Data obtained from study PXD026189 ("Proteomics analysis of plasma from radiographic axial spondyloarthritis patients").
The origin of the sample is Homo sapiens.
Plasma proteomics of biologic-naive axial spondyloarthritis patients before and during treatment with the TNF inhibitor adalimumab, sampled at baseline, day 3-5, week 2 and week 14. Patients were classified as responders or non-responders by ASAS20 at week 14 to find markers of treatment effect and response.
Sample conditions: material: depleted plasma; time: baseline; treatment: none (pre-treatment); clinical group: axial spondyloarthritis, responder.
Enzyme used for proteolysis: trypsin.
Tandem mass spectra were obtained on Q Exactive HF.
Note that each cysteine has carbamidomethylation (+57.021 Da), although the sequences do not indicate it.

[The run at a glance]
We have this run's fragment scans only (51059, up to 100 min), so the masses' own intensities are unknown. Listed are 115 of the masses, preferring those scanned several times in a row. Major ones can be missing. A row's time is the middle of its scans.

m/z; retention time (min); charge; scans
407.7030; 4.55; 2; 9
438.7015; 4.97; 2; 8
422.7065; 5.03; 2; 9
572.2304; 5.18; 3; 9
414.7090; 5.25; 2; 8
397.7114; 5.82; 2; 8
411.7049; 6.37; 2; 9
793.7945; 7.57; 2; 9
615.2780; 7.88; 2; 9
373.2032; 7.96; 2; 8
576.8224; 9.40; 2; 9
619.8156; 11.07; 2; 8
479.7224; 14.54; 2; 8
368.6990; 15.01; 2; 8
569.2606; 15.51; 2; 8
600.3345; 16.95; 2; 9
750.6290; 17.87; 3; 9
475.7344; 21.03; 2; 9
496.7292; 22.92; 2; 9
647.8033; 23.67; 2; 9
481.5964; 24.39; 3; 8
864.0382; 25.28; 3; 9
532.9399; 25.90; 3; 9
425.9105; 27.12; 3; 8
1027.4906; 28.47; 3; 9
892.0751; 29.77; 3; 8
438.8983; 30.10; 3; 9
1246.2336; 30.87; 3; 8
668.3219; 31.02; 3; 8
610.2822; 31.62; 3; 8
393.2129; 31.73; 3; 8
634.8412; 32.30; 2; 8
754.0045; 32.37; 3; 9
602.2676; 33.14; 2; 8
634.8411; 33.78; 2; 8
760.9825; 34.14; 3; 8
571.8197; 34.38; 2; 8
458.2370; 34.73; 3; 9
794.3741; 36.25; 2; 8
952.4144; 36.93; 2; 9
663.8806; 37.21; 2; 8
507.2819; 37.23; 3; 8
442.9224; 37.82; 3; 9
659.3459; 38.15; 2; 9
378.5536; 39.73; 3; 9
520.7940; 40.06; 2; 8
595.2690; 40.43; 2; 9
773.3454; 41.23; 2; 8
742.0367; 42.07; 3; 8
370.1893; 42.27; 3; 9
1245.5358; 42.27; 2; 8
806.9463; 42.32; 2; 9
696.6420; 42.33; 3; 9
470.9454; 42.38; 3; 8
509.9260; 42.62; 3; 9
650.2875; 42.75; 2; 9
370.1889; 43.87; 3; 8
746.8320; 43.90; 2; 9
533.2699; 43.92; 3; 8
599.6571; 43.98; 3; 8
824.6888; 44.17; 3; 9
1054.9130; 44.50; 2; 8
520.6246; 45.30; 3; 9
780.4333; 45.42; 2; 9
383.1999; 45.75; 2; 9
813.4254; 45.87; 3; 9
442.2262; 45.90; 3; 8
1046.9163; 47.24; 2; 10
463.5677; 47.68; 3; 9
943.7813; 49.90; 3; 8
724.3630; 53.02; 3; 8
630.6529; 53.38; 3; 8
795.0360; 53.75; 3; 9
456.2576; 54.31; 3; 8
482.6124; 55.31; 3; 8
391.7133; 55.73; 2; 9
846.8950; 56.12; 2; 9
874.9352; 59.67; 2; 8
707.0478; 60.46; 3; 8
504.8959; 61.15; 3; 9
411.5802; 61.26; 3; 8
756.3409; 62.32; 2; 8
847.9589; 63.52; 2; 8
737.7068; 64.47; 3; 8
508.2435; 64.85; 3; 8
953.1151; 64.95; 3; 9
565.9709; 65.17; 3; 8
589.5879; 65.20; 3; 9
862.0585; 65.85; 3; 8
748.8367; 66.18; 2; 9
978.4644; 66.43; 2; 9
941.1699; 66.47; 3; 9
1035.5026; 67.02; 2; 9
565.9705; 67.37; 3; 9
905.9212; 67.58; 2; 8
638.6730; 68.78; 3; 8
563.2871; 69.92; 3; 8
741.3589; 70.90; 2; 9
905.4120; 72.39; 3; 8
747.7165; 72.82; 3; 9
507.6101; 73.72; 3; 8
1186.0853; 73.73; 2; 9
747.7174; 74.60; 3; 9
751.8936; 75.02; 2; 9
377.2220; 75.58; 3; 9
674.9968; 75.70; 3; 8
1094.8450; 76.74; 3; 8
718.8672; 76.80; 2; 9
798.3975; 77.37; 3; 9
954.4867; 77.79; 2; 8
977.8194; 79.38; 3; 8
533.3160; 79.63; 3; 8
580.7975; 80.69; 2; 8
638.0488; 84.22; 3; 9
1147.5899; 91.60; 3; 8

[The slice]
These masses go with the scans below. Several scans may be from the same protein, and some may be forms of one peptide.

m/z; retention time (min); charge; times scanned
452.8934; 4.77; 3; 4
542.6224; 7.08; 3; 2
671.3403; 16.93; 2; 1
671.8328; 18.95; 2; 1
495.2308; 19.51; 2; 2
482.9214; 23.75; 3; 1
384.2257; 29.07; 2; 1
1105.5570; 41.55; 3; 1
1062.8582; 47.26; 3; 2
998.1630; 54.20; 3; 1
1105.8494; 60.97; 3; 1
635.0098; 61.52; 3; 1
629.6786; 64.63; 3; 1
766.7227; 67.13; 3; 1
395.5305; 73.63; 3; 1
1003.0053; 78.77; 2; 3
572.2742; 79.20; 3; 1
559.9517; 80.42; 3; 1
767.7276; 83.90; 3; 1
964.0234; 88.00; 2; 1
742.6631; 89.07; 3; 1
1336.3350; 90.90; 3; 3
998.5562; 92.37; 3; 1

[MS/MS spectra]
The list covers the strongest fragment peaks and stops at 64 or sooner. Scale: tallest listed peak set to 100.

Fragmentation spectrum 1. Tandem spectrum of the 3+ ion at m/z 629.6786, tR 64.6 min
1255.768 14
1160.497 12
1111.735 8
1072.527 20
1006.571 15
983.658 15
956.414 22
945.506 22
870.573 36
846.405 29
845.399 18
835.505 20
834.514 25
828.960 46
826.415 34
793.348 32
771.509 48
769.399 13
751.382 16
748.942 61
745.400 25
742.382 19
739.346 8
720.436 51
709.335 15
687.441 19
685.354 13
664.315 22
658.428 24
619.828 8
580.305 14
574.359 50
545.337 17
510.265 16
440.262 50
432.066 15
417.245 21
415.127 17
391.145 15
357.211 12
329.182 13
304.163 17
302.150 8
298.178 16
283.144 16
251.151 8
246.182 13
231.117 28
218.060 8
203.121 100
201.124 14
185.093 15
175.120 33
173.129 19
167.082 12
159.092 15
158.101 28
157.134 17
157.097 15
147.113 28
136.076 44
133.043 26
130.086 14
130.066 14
Matched peaks: y1 175.120; y2 304.163; y3 417.245; y4 545.337; y5 658.428; y6 771.509; y7 870.573; y8 983.658; y9 1111.735; y11 1255.768; y13²⁺ 720.436; y14²⁺ 748.942; y15²⁺ 828.960; b2 231.117; b3 391.145; a2 203.121; SQL internal 329.182; immonium C(cam) 133.043
Hits:
* MVCGPSGSQLVLLKLER [near certain, 99%]

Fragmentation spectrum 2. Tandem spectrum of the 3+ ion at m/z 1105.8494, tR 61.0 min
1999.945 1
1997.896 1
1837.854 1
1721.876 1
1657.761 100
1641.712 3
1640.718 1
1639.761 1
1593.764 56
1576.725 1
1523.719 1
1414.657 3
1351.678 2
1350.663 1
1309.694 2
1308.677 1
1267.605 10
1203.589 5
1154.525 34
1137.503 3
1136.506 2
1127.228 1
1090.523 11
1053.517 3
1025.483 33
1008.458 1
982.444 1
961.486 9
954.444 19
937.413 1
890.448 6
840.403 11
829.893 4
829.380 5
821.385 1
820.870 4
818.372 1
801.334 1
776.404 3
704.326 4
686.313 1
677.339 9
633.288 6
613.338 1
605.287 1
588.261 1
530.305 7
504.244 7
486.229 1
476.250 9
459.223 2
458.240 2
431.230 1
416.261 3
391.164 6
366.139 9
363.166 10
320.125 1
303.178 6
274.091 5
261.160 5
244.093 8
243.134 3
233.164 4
Matched peaks: y7 840.403; y8 954.444; y15 1657.761; y15²⁺ 829.380; y21²⁺ 1136.506; b2 261.160; b15²⁺ 829.893; b26²⁺ 1414.657; y6-NH3 686.313; y8-NH3 937.413; y11-H2O 1267.605; y15-H2O 1639.761; y15-NH3 1640.718; y15-NH3²⁺ 820.870; b15-NH3²⁺ 821.385; a2 233.164; VLSM internal 431.230; y15-NH3 iso1 1641.712
Hits:
* FLGREAICPDSPN[Deamidated]LSDGTVLSMNHNTDTPR [long shot, 30%]

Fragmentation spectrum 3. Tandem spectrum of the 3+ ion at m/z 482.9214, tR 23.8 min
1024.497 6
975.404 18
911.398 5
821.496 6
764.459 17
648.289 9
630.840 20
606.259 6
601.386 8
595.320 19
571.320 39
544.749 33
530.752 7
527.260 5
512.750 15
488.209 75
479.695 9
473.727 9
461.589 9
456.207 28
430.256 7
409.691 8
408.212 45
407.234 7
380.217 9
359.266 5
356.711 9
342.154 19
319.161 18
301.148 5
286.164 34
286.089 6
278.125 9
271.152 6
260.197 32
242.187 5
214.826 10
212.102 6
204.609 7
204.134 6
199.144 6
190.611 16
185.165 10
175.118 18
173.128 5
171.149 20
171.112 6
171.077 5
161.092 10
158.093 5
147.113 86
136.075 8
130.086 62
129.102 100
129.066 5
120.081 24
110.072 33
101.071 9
Matched peaks: y1 147.113; y2 260.197; y3 359.266; y5 601.386; y6 764.459; b2 271.152; b3 408.212; b3²⁺ 204.609; b4²⁺ 278.125; b5²⁺ 342.154; b7 975.404; b7²⁺ 488.209; b8²⁺ 544.749; y1-H2O 129.102; y1-NH3 130.086; y2-H2O 242.187; b7-NH3²⁺ 479.695; b8-CH4SO 1024.497; a3 380.217; prec-CH4SO³⁺ 461.589; immonium Q 101.071; immonium H 110.072; immonium Y 136.075
Hits:
* RNHM[Oxidation]QYEIVIK [near certain, 99%]

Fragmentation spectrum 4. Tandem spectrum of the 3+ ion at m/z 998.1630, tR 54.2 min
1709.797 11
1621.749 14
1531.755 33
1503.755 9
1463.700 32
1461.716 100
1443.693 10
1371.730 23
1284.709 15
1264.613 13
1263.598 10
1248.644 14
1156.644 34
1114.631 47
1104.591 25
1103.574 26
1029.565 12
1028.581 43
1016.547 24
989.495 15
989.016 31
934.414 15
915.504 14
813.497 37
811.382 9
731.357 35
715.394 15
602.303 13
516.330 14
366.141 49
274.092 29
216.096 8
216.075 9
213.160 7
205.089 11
Matched peaks: y5 602.303; y6 715.394; y8 915.504; y9 1016.547; y10 1103.574; y11 1263.598; y13 1461.716; y13²⁺ 731.357; y14 1621.749; y14²⁺ 811.382; b2 213.160; b4 516.330; b7 813.497; b9 1028.581; b10 1156.644; b11 1284.709; b12 1371.730; b13 1531.755; y13-H2O 1443.693; SQ internal 216.096
Hits:
* VLFRPTVSQQQSCPTCSTSLLNGHFK [near certain, 99%]

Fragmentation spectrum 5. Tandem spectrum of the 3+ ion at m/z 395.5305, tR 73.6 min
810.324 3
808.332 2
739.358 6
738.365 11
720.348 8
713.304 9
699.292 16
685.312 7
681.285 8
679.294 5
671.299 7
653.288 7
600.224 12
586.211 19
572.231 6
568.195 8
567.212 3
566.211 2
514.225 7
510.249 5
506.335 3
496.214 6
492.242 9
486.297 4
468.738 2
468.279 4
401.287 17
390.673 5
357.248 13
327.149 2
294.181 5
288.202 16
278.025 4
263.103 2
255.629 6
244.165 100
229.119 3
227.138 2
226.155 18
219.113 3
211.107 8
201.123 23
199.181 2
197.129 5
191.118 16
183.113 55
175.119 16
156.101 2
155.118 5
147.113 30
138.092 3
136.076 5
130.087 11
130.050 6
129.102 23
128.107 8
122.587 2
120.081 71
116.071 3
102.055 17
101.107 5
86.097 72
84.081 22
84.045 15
Matched peaks: y1 147.113; y2 244.165; y2²⁺ 122.587; y3 357.248; y4 510.249; y4²⁺ 255.629; y6 738.365; b2 229.119; y1-H2O 129.102; y1-NH3 130.087; y2-H2O 226.155; y2-NH3 227.138; y4-H2O 492.242; y6-H2O 720.348; b2-H2O 211.107; b7-H2O 810.324; a1 102.055; a2 201.123; AF-CO internal 191.118; AF internal 219.113; FD internal 263.103; immonium E-H2O 84.045; immonium K-NH3 84.081; immonium L/I 86.097; immonium K 101.107; immonium F 120.081
Hits:
* EVAFDLEIPK, carrying an aluminium ion in place of three protons (+23.958 Da) at an undetermined site [very likely, 90%]

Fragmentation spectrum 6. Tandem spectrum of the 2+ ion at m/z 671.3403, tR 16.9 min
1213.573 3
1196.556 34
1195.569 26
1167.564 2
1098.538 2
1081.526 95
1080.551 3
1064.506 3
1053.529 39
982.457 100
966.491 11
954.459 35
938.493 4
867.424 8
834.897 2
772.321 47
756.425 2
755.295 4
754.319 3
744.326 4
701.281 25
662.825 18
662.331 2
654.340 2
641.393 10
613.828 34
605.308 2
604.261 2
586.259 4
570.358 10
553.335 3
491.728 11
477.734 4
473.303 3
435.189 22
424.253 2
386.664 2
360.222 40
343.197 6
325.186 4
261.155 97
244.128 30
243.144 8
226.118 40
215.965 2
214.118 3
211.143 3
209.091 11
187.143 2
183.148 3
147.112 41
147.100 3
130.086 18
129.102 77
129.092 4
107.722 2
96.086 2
Matched peaks: y1 147.112; y2 261.155; y3 360.222; y4 473.303; y5 570.358; y6 641.393; y7 756.425; y11²⁺ 613.828; b5 586.259; b6 701.281; b7 772.321; b7²⁺ 386.664; b8²⁺ 435.189; b9 982.457; b9²⁺ 491.728; b10 1081.526; b11 1195.569; y1-H2O 129.102; y1-NH3 130.086; y2-H2O 243.144; y2-NH3 244.128; y3-NH3 343.197; y5-NH3 553.335; y11-NH3²⁺ 605.308; b7-H2O 754.319; b7-NH3 755.295; b10-NH3 1064.506; a7 744.326; a9 954.459; a10 1053.529; prec-H2O²⁺ 662.331; prec-NH3²⁺ 662.825; PI-CO internal 183.148; PI internal 211.143; VN internal 214.118; PIVN internal 424.253
Hits:
* DGQERDAPIVNK [near certain, 99%]

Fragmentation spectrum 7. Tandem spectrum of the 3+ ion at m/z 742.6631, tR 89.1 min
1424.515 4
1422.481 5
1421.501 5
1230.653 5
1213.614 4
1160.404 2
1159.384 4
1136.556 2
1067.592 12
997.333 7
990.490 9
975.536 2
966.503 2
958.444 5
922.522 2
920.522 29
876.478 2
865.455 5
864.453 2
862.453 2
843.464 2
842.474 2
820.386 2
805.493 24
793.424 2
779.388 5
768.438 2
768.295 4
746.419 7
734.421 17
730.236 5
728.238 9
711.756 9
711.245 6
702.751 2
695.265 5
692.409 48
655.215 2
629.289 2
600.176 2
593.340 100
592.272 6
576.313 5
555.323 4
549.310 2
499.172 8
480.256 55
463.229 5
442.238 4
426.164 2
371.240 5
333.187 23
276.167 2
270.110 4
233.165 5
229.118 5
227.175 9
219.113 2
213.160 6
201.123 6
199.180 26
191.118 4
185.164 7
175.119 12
Matched peaks: y1 175.119; y2 276.167; y3 333.187; y4 480.256; y5 593.340; y6 692.409; y7 805.493; y8 920.522; y9 1067.592; y10 1230.653; b2 227.175; b10 1159.384; b12 1421.501; y4-NH3 463.229; y5-NH3 576.313; a2 199.180; LV-CO internal 185.164; DL-CO internal 201.123; LV internal 213.160; DL internal 229.118; YFD internal 426.164
Hits:
* ILGDM[Oxidation]QPGDYFDLVLFGTR with an iron(III) ion in place of three protons (+52.911 Da) (unlocalised) [toss-up, 55%]
* ILGDMQP[Oxidation]GDYFDLVLFGTR with an iron(III) ion in place of three protons (+52.911 Da); the site is not settled [long shot, 35%]

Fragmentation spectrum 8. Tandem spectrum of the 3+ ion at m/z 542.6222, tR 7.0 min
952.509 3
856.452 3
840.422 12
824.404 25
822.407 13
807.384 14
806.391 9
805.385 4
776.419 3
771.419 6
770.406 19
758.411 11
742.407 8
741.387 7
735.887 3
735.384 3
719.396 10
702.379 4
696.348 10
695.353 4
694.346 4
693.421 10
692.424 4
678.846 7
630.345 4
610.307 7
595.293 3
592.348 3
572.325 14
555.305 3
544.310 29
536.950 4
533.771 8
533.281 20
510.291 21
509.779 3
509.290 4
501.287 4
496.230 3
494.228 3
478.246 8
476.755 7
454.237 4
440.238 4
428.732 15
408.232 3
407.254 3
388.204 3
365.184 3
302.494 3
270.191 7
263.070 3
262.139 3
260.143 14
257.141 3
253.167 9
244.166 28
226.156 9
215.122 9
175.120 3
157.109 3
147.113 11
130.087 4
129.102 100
Matched peaks: y1 175.120; y5 572.325; y6 719.396; y7 856.452; y7²⁺ 428.732; y10²⁺ 610.307; y11²⁺ 678.846; b2 270.191; b3 407.254; b4 544.310; b6 770.406; b7²⁺ 454.237; y1-H2O 157.109; y5-NH3 555.305; y6-NH3 702.379; b2-NH3 253.167; a6 742.407; prec-NH3³⁺ 536.950
Hits:
* IRHHPEHFSGRPR [near certain, 99%]

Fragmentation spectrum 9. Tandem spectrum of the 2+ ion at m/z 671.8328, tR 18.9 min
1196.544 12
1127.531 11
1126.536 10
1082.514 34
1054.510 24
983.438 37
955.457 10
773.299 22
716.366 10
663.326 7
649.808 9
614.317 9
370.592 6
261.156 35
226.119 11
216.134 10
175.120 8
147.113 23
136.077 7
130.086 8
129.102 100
Compared with scan 6, this peptide measures about 0.99 Da heavier. Recurring here: that scan's y1 and y2. Moved by the same mass, divided by the ion's charge: scan 6's b7 to 773.299, b9 to 983.438, b10 to 1082.514, b11 to 1196.544, y11²⁺ to 614.317.
Matched peaks: y1 147.113; y2 261.156; y11²⁺ 614.317; b7 773.299; b9 983.438; b10 1082.514; b11 1196.544; y1-H2O 129.102; y1-NH3 130.086; a10 1054.510; prec-NH3²⁺ 663.326
Hits:
* DGQ[Deamidated]ERDAPIVNK [likely, 80%]

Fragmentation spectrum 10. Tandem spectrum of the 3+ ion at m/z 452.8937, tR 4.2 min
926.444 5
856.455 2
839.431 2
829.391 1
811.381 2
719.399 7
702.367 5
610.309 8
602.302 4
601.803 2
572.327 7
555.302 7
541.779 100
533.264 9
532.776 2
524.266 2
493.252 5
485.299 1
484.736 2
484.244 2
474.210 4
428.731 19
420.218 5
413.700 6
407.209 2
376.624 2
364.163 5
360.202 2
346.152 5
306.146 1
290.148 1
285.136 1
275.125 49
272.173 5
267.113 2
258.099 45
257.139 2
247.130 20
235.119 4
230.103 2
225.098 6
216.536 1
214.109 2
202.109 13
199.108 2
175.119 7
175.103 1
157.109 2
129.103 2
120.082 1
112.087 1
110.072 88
Relative to scan 8, this peptide measures about 269.19 Da lighter. Shared peaks include that scan's y1, y5, y6, y7, y7²⁺ and y10²⁺. Moved by the same mass: that scan's b4 to 275.125 (b2 here).
Matched peaks: y1 175.119; y2 272.173; y4 485.299; y5 572.327; y6 719.399; y6²⁺ 360.202; y7 856.455; y7²⁺ 428.731; y8²⁺ 493.252; y9²⁺ 541.779; y10²⁺ 610.309; y10³⁺ 407.209; b2 275.125; y1-H2O 157.109; y5-NH3 555.302; y6-NH3 702.367; y7-NH3 839.431; y7-NH3²⁺ 420.218; y8-H2O²⁺ 484.244; y8-NH3²⁺ 484.736; y9-H2O²⁺ 532.776; y9-NH3²⁺ 533.264; a2 247.130; HP internal 235.119; HF-CO internal 257.139; HF internal 285.136; HPE-H2O internal 346.152; HPE internal 364.163; immonium H 110.072; immonium R-NH3 112.087; immonium F 120.082
Hits:
* HHPEHFSGRPR [near certain, 99%]

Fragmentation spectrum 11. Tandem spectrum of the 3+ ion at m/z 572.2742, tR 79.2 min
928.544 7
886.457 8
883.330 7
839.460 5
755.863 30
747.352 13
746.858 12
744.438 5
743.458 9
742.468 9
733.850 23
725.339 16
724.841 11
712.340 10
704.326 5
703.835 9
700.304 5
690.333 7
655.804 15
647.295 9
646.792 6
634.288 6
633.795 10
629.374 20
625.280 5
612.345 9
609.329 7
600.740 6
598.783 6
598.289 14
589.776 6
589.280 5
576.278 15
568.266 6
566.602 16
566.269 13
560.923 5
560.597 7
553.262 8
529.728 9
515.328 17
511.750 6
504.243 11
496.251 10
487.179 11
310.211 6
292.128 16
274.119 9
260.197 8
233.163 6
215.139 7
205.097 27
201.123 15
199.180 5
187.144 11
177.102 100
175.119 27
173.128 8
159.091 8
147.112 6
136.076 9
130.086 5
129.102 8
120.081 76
Matched peaks: y1 175.119; y5 515.328; y6 629.374; y11²⁺ 598.289; y12²⁺ 655.804; y13²⁺ 712.340; y14²⁺ 755.863; y14³⁺ 504.243; b2 205.097; b3 292.128; y6-NH3 612.345; y11-H2O²⁺ 589.280; y11-NH3²⁺ 589.776; y12-H2O²⁺ 646.792; y12-NH3²⁺ 647.295; y13-NH3²⁺ 703.835; y14-H2O²⁺ 746.858; y14-NH3²⁺ 747.352; b3-H2O 274.119; a2 177.102; prec-H2O³⁺ 566.269; prec-NH3³⁺ 566.602; SL-CO internal 173.128; SL internal 201.123; immonium F 120.081
Hits:
* GFSLDEATNLNGGLLR + a calcium ion in place of two protons (+37.947 Da) (site open) [very likely, 90%]

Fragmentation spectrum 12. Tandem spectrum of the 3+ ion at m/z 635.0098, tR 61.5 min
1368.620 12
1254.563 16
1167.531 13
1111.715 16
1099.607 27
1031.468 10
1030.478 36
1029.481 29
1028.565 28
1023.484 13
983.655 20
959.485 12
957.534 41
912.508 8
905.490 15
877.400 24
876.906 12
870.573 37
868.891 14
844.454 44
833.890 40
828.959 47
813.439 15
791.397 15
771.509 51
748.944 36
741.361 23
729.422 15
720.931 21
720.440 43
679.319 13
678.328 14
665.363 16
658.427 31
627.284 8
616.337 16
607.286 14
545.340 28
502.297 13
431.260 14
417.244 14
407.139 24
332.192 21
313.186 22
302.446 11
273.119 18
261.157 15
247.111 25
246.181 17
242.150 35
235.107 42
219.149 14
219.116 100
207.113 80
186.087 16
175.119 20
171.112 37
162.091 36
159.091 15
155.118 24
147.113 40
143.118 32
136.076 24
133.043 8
Relative to scan 1, the neutral mass is about 15.99 Da heavier. Recurring here: scan 1's y5, y6, y7, y8, y9, y13²⁺, y14²⁺ and y15²⁺. Moved by the same mass: that scan's b2 to 247.111, b3 to 407.139.
Matched peaks: y1 175.119; y3 417.244; y4 545.340; y5 658.427; y6 771.509; y7 870.573; y8 983.655; y9 1111.715; y13²⁺ 720.440; y14²⁺ 748.944; y15²⁺ 828.959; b2 247.111; b3 407.139; a2 219.116; GSQ internal 273.119; immonium C(cam) 133.043
Hits:
* M[Oxidation]VCGPSGSQLVLLKLER [near certain, 99%]

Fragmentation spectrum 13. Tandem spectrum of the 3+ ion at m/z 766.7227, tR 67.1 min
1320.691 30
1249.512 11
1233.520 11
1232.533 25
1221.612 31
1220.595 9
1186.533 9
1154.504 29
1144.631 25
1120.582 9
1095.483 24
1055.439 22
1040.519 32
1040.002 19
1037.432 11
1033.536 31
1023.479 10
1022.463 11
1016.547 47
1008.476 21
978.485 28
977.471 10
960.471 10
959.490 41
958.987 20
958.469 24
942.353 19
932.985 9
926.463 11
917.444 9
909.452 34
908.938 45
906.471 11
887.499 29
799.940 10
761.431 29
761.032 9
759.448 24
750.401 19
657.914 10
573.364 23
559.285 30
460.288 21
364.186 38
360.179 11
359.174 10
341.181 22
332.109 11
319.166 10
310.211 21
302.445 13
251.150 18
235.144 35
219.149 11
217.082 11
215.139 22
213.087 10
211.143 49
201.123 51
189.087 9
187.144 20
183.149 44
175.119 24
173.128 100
Matched peaks: y1 175.119; y4 460.288; y5 573.364; y6 759.448; y7 887.499; y8 1016.547; y9 1144.631; y16²⁺ 932.985; b9 942.353; b10 1055.439; b11 1154.504; b10-H2O 1037.432; prec-NH3³⁺ 761.032
Hits:
* [Gln->pyro-Glu]-QGQHFCGGSLVKEQWILTAR [near certain, 99%]

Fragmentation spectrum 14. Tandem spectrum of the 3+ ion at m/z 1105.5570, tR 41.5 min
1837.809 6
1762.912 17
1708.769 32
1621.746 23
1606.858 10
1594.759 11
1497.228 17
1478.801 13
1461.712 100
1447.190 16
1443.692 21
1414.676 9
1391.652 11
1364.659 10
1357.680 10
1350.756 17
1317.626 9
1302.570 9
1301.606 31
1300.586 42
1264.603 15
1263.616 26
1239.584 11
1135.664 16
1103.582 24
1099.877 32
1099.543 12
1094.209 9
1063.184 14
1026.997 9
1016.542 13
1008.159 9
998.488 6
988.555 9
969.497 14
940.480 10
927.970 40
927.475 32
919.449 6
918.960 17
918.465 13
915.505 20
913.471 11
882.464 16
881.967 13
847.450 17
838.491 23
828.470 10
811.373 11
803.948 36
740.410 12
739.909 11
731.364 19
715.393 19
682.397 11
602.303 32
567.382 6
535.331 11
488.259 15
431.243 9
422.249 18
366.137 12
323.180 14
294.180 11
Compared with scan 4, this peptide measures about 322.18 Da heavier. The peaks in common include scan 4's y8, y9, y10, y11, y13, y13²⁺, y14 and y14²⁺. Shifted by that mass: that scan's b2 to 535.331 (b5 here), b7 to 1135.664 (b10 here), b9 to 1350.756 (b12 here), b10 to 1478.801 (b13 here), b11 to 1606.858 (b14 here).
Matched peaks: y2 294.180; y3 431.243; y4 488.259; y5 602.303; y6 715.393; y7 828.470; y8 915.505; y9 1016.542; y10 1103.582; y11 1263.616; y12 1364.659; y13 1461.712; y13²⁺ 731.364; y14 1621.746; y14²⁺ 811.373; y15 1708.769; y25²⁺ 1447.190; b3 323.180; b4 422.249; b5 535.331; b6 682.397; b7 838.491; b10 1135.664; b12 1350.756; b13 1478.801; b13²⁺ 739.909; b14 1606.858; b14²⁺ 803.948; b15²⁺ 847.450; b16²⁺ 927.475; y13-H2O 1443.692; b16-H2O²⁺ 918.465; b16-NH3²⁺ 918.960; prec-H2O³⁺ 1099.543; prec-NH3³⁺ 1099.877; b13²⁺ iso1 740.410; b16²⁺ iso1 927.970
Hits:
* KGHVLFRPTVSQQQSCPTCSTSLLNGHFK [near certain, 99%]

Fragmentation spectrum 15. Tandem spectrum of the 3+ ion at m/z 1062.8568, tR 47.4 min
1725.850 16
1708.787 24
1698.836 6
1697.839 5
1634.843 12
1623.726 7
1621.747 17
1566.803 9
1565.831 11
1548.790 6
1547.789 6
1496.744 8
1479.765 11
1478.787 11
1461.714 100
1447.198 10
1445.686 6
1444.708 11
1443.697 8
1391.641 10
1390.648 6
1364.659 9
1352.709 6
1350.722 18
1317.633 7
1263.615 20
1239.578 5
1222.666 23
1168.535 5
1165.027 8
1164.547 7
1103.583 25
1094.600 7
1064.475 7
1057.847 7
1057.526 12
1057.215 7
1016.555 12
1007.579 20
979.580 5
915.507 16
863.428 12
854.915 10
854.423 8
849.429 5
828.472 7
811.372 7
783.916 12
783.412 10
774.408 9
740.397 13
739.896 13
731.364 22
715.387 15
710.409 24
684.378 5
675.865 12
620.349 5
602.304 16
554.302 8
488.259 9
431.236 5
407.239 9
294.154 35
Compared with scan 14, this peptide measures about 128.10 Da lighter. The peaks in common include scan 14's y10, y11, y12, y13, y13²⁺, y14, y14²⁺ and y15. Shifted by that mass: scan 14's b4 to 294.154 (b3 here), b5 to 407.239 (b4 here), b6 to 554.302 (b5 here), b10 to 1007.579 (b9 here), b12 to 1222.666 (b11 here).
Matched peaks: y3 431.236; y4 488.259; y5 602.304; y6 715.387; y7 828.472; y8 915.507; y9 1016.555; y10 1103.583; y11 1263.615; y12 1364.659; y13 1461.714; y13²⁺ 731.364; y14 1621.747; y14²⁺ 811.372; y15 1708.787; y24²⁺ 1390.648; y26²⁺ 1496.744; b3 294.154; b4 407.239; b5 554.302; b6 710.409; b9 1007.579; b10 1094.600; b11 1222.666; b12 1350.722; b12²⁺ 675.865; b13 1478.787; b13²⁺ 739.896; b14 1565.831; b14²⁺ 783.412; b15 1725.850; b15²⁺ 863.428; b26²⁺ 1447.198; y13-H2O 1443.697; b14-H2O 1547.789; b14-NH3 1548.790; b14-H2O²⁺ 774.408; b15-H2O²⁺ 854.423; b15-NH3²⁺ 854.915; a9 979.580; b13²⁺ iso1 740.397; b14²⁺ iso1 783.916; y13-H2O iso1 1444.708
Hits:
* GHVLFRPTVSQQQSCPTCSTSLLNGHFK [near certain, 99%]

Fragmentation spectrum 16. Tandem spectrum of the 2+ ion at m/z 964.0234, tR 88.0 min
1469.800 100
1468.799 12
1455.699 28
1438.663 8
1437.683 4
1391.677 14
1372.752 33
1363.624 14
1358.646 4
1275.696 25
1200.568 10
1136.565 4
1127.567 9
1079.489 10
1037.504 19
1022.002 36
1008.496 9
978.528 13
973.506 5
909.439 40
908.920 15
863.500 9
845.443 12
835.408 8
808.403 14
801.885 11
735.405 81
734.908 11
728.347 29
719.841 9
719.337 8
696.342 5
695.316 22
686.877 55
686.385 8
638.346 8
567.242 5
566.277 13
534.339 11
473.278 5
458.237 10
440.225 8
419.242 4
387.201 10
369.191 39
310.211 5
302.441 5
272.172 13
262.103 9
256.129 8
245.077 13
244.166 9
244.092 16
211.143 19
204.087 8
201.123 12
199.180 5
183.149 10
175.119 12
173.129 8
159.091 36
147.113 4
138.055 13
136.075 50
Matched peaks: y1 175.119; y4 534.339; y7 863.500; y8 978.528; y11 1275.696; y11²⁺ 638.346; y12 1372.752; y12²⁺ 686.877; y13 1469.800; y13²⁺ 735.405; b2 201.123; b3 387.201; b4 458.237; b3-H2O 369.191; b4-H2O 440.225; a2 173.129; immonium W 159.091
Hits:
* VTWAPPPSIDLTN[Deamidated]FLVR [very likely, 95%]

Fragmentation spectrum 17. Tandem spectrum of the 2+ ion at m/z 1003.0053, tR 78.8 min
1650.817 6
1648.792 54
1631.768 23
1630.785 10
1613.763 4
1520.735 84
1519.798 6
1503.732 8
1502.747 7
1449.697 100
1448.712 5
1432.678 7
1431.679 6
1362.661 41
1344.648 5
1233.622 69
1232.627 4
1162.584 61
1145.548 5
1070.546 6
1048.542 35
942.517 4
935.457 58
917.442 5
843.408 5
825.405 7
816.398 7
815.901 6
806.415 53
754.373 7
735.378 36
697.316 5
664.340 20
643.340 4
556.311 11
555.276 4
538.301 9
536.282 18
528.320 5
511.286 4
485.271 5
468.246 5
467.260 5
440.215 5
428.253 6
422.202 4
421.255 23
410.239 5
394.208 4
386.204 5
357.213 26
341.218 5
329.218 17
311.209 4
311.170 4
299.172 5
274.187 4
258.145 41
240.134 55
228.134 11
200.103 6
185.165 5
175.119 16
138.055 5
Matched peaks: y1 175.119; y2 274.187; y3 421.255; y4 536.282; y5 664.340; y6 735.378; y7 806.415; y8 935.457; y9 1048.542; y10 1162.584; y11 1233.622; y12 1362.661; y13 1449.697; y14 1520.735; y15 1648.792; b3 258.145; b4 357.213; b5 485.271; b6 556.311; b7 643.340; b11 1070.546; y8-H2O 917.442; y10-NH3 1145.548; y12-H2O 1344.648; y13-H2O 1431.679; y13-NH3 1432.678; y15-H2O 1630.785; y15-NH3 1631.768; y15-H2O²⁺ 815.901; b3-H2O 240.134; b5-H2O 467.260; b5-NH3 468.246; b6-H2O 538.301; b8-H2O 754.373; b9-H2O 825.405; a4 329.218; QA internal 200.103; VQ internal 228.134; VQA internal 299.172; LVQ internal 341.218; VQAS internal 386.204; SLVQ internal 428.253; y15-H2O²⁺ iso1 816.398
Hits:
* GSLVQASEANLQ[Deamidated]AAQDFVR [near certain, 99%]

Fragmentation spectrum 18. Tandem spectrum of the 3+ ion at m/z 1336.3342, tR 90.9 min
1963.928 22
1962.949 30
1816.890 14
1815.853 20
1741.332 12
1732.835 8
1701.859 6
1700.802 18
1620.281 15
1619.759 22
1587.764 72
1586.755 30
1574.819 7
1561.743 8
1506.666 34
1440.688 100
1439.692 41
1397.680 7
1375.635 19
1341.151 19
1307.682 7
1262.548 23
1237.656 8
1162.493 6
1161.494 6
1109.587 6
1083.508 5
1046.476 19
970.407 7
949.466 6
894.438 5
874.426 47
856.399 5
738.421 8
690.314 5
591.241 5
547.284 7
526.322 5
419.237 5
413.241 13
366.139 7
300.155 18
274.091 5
Matched peaks: y5 547.284; y8 874.426; y10 1046.476; y11 1161.494; y12 1262.548; y13 1375.635; y14 1506.666; y15 1619.759; y16 1732.835; y25²⁺ 1341.151; y26²⁺ 1397.680; b3 300.155; b4 413.241; b5 526.322; b12-H2O 1307.682; y11 iso1 1162.493
Hits:
* GIEILN[Deamidated]QVQESLPELSNHASILIMLTDGDPTEGVTDR with an M+1 precursor [long shot, 30%]
* GIEILNQVQ[Deamidated]ESLPELSN[Deamidated]HASILIMLTDGDPTEGVTDR [long shot, 20%]
* GIEILNQ[Deamidated]VQ[Deamidated]ESLPELSNHASILIMLTDGDPTEGVTDR [long shot, 10%]
* GIEILN[Deamidated]Q[Deamidated]VQESLPELSNHASILIMLTDGDPTEGVTDR [long shot, 10%]

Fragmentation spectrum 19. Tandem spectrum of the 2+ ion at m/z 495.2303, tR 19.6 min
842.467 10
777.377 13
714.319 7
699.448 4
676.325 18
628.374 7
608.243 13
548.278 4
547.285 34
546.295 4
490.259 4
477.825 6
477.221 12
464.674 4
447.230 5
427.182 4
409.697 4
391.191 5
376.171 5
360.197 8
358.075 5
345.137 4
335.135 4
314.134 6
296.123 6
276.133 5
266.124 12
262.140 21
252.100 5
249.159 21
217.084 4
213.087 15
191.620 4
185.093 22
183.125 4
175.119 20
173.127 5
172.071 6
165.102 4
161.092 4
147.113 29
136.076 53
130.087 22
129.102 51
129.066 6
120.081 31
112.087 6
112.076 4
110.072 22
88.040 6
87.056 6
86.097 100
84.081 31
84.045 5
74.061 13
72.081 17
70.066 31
Matched peaks: y1 175.119; y3 391.191; y4 490.259; y5 547.285; y6 676.325; y7 777.377; b2 213.087; b3 314.134; b3-H2O 296.123; a1 88.040; a2 185.093; immonium P 70.066; immonium V 72.081; immonium T 74.061; immonium E-H2O 84.045; immonium R-NH3 112.087
Hits:
* DPTEGVTDR [near certain, 99%]

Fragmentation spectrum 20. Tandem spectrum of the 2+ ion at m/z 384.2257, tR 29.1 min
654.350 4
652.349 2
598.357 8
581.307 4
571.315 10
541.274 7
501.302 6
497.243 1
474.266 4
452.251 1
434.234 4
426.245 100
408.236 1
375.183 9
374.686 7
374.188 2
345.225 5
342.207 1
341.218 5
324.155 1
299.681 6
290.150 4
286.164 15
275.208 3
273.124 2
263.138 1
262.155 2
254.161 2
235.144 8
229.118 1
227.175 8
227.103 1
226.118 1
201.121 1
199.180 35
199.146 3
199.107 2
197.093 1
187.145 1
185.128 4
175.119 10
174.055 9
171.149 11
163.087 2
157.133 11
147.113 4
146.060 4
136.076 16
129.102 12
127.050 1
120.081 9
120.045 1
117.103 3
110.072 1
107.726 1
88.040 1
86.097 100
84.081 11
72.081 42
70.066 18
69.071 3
Matched peaks: y4 426.245; y5 541.274; y6 654.350; b2 227.175; b3 342.207; y4-H2O 408.236; a2 199.180; LD-CO internal 201.121; LD internal 229.118; PR internal 254.161; immonium P 70.066; immonium L/I 86.097; immonium D 88.040
Hits:
* ILDPRGP [toss-up, 60%]

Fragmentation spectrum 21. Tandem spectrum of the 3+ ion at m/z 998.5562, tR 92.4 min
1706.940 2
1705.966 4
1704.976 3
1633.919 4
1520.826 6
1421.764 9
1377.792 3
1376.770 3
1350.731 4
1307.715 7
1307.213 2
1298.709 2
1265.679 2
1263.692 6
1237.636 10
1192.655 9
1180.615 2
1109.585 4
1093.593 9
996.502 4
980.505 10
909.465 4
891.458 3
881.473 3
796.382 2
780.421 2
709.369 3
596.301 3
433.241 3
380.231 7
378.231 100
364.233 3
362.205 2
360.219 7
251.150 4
Matched peaks: y12²⁺ 596.301; y24²⁺ 1298.709; b11 1263.692; b12 1376.770
Hits:
* GLLLCMYLVSLLILQAM[Oxidation]PALGSATGRSK with an M+1 precursor [long shot, 30%]

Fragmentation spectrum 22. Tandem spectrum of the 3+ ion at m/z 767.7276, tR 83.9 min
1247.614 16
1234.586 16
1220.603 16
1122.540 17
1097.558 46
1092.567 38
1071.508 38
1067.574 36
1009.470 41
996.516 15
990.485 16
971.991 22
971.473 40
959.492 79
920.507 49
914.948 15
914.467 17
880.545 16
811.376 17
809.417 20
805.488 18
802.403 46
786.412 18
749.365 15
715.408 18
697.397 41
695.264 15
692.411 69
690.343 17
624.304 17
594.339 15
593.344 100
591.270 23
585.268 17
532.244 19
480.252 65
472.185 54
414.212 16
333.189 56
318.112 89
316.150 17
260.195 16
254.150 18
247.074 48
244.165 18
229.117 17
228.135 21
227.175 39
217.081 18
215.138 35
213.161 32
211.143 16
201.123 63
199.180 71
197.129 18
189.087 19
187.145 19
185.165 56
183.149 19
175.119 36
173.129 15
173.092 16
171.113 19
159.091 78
Matched peaks: y1 175.119; y3 333.189; y4 480.252; y5 593.344; y6 692.411; y7 805.488; y8 920.507; y9 1067.574; b7 802.403; b10 1071.508; b11 1234.586; PGDYFD internal 695.264
Hits:
* KILGDM[Oxidation]QPGDYFDLVLFGTR [likely, 65%]
* KILGDMQP[Oxidation]GDYFDLVLFGTR [long shot, 30%]

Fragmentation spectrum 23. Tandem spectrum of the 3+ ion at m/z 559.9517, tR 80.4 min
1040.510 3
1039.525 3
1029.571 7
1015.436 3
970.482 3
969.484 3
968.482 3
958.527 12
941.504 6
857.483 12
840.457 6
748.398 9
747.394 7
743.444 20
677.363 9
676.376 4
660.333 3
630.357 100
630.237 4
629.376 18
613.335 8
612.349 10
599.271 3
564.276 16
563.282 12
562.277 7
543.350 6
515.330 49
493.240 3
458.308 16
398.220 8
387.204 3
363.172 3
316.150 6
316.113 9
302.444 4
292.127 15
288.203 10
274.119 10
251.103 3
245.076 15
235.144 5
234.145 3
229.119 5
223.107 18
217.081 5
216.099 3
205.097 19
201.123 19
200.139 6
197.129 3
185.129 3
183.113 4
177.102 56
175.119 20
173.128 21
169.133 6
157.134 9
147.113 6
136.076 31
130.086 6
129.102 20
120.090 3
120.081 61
Compared with scan 11, the neutral mass is about 36.97 Da lighter. The peaks in common include scan 11's b2, b3, y1 and y5.
Matched peaks: y1 175.119; y2 288.203; y4 458.308; y5 515.330; y6 630.357; y7 743.444; y8 857.483; y9 958.527; y10 1029.571; b2 205.097; b3 292.127; y6-NH3 613.335; y8-NH3 840.457; y9-NH3 941.504; b3-H2O 274.119; b4-H2O 387.204; a2 177.102; SL-CO internal 173.128; SL-H2O internal 183.113; SL internal 201.123; TN internal 216.099; DE-CO internal 217.081; LD internal 229.119; DE internal 245.076; DEA internal 316.113; SLD internal 316.150; immonium F 120.081
Hits:
* GFSLDEATNLN[Deamidated]GGLLR [near certain, 99%]

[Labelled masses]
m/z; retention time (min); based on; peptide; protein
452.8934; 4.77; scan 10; HHPEHFSGRPR; FN1
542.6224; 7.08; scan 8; IRHHPEHFSGRPR; FN1
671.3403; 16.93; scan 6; DGQERDAPIVNK; FN1
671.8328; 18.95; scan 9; DGQ[Deamidated]ERDAPIVNK (uncertain); FN1, if the peptide is right
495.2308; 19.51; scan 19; DPTEGVTDR; ITIH1
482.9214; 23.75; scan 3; RNHM[Oxidation]QYEIVIK; ITIH1
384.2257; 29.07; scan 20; ILDPRGP (uncertain); -
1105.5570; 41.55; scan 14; KGHVLFRPTVSQQQSCPTCSTSLLNGHFK; ITIH1
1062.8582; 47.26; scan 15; GHVLFRPTVSQQQSCPTCSTSLLNGHFK; ITIH1
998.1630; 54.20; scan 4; VLFRPTVSQQQSCPTCSTSLLNGHFK; ITIH1
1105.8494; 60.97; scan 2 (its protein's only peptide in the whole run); FLGREAICPDSPN[Deamidated]LSDGTVLSMNHNTDTPR (only a guess); SLITRK2, if the peptide is right (rests on one peptide)
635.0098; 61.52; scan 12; M[Oxidation]VCGPSGSQLVLLKLER; MST1
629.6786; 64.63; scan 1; MVCGPSGSQLVLLKLER; MST1
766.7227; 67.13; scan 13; [Gln->pyro-Glu]-QGQHFCGGSLVKEQWILTAR; MST1
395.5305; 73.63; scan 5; EVAFDLEIPK plus an aluminium ion in place of three protons (+23.958 Da), site not determined; ITIH1
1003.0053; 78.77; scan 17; GSLVQASEANLQ[Deamidated]AAQDFVR; ITIH1
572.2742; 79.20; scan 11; GFSLDEATNLNGGLLR with a calcium ion in place of two protons (+37.947 Da) (unlocalised); ITIH1
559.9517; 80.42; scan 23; GFSLDEATNLN[Deamidated]GGLLR; ITIH1
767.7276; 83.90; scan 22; KILGDM[Oxidation]QPGDYFDLVLFGTR (site uncertain); ITIH1
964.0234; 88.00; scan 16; VTWAPPPSIDLTN[Deamidated]FLVR; FN1
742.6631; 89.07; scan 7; ILGDM[Oxidation]QPGDYFDLVLFGTR with an iron(III) ion in place of three protons (+52.911 Da); the site is not settled (site uncertain); ITIH1
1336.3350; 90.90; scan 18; GIEILN[Deamidated]QVQESLPELSNHASILIMLTDGDPTEGVTDR with an M+1 precursor (only a guess); ITIH1, if the peptide is right
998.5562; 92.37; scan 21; GLLLCMYLVSLLILQAM[Oxidation]PALGSATGRSK with an M+1 precursor (only a guess); ITIH1, if the peptide is right

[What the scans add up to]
- Scans 1, 12 and 13: 2 peptides of Hepatocyte growth factor-like protein (MST1, P26927). These scans cover residues 502-521 and 560-576 of its 711 residues.
- Scans 3, 4, 5, 7, 11, 14, 15, 17, 19, 22 and 23: 10 peptides of Inter-alpha-trypsin inhibitor heavy chain H1 (ITIH1, P19827). These scans cover residues 84-93, 170-180, 229-257, 317-336, 342-376 and 405-413 of its 911 residues. Scans 18 and 21 may belong here too.
- Scans 6, 8, 10 and 16: 4 peptides of Fibronectin (FN1, P02751). These scans cover residues 1158-1169, 1376-1392 and 1481-1493 of its 2477 residues. Scan 9 may belong here too.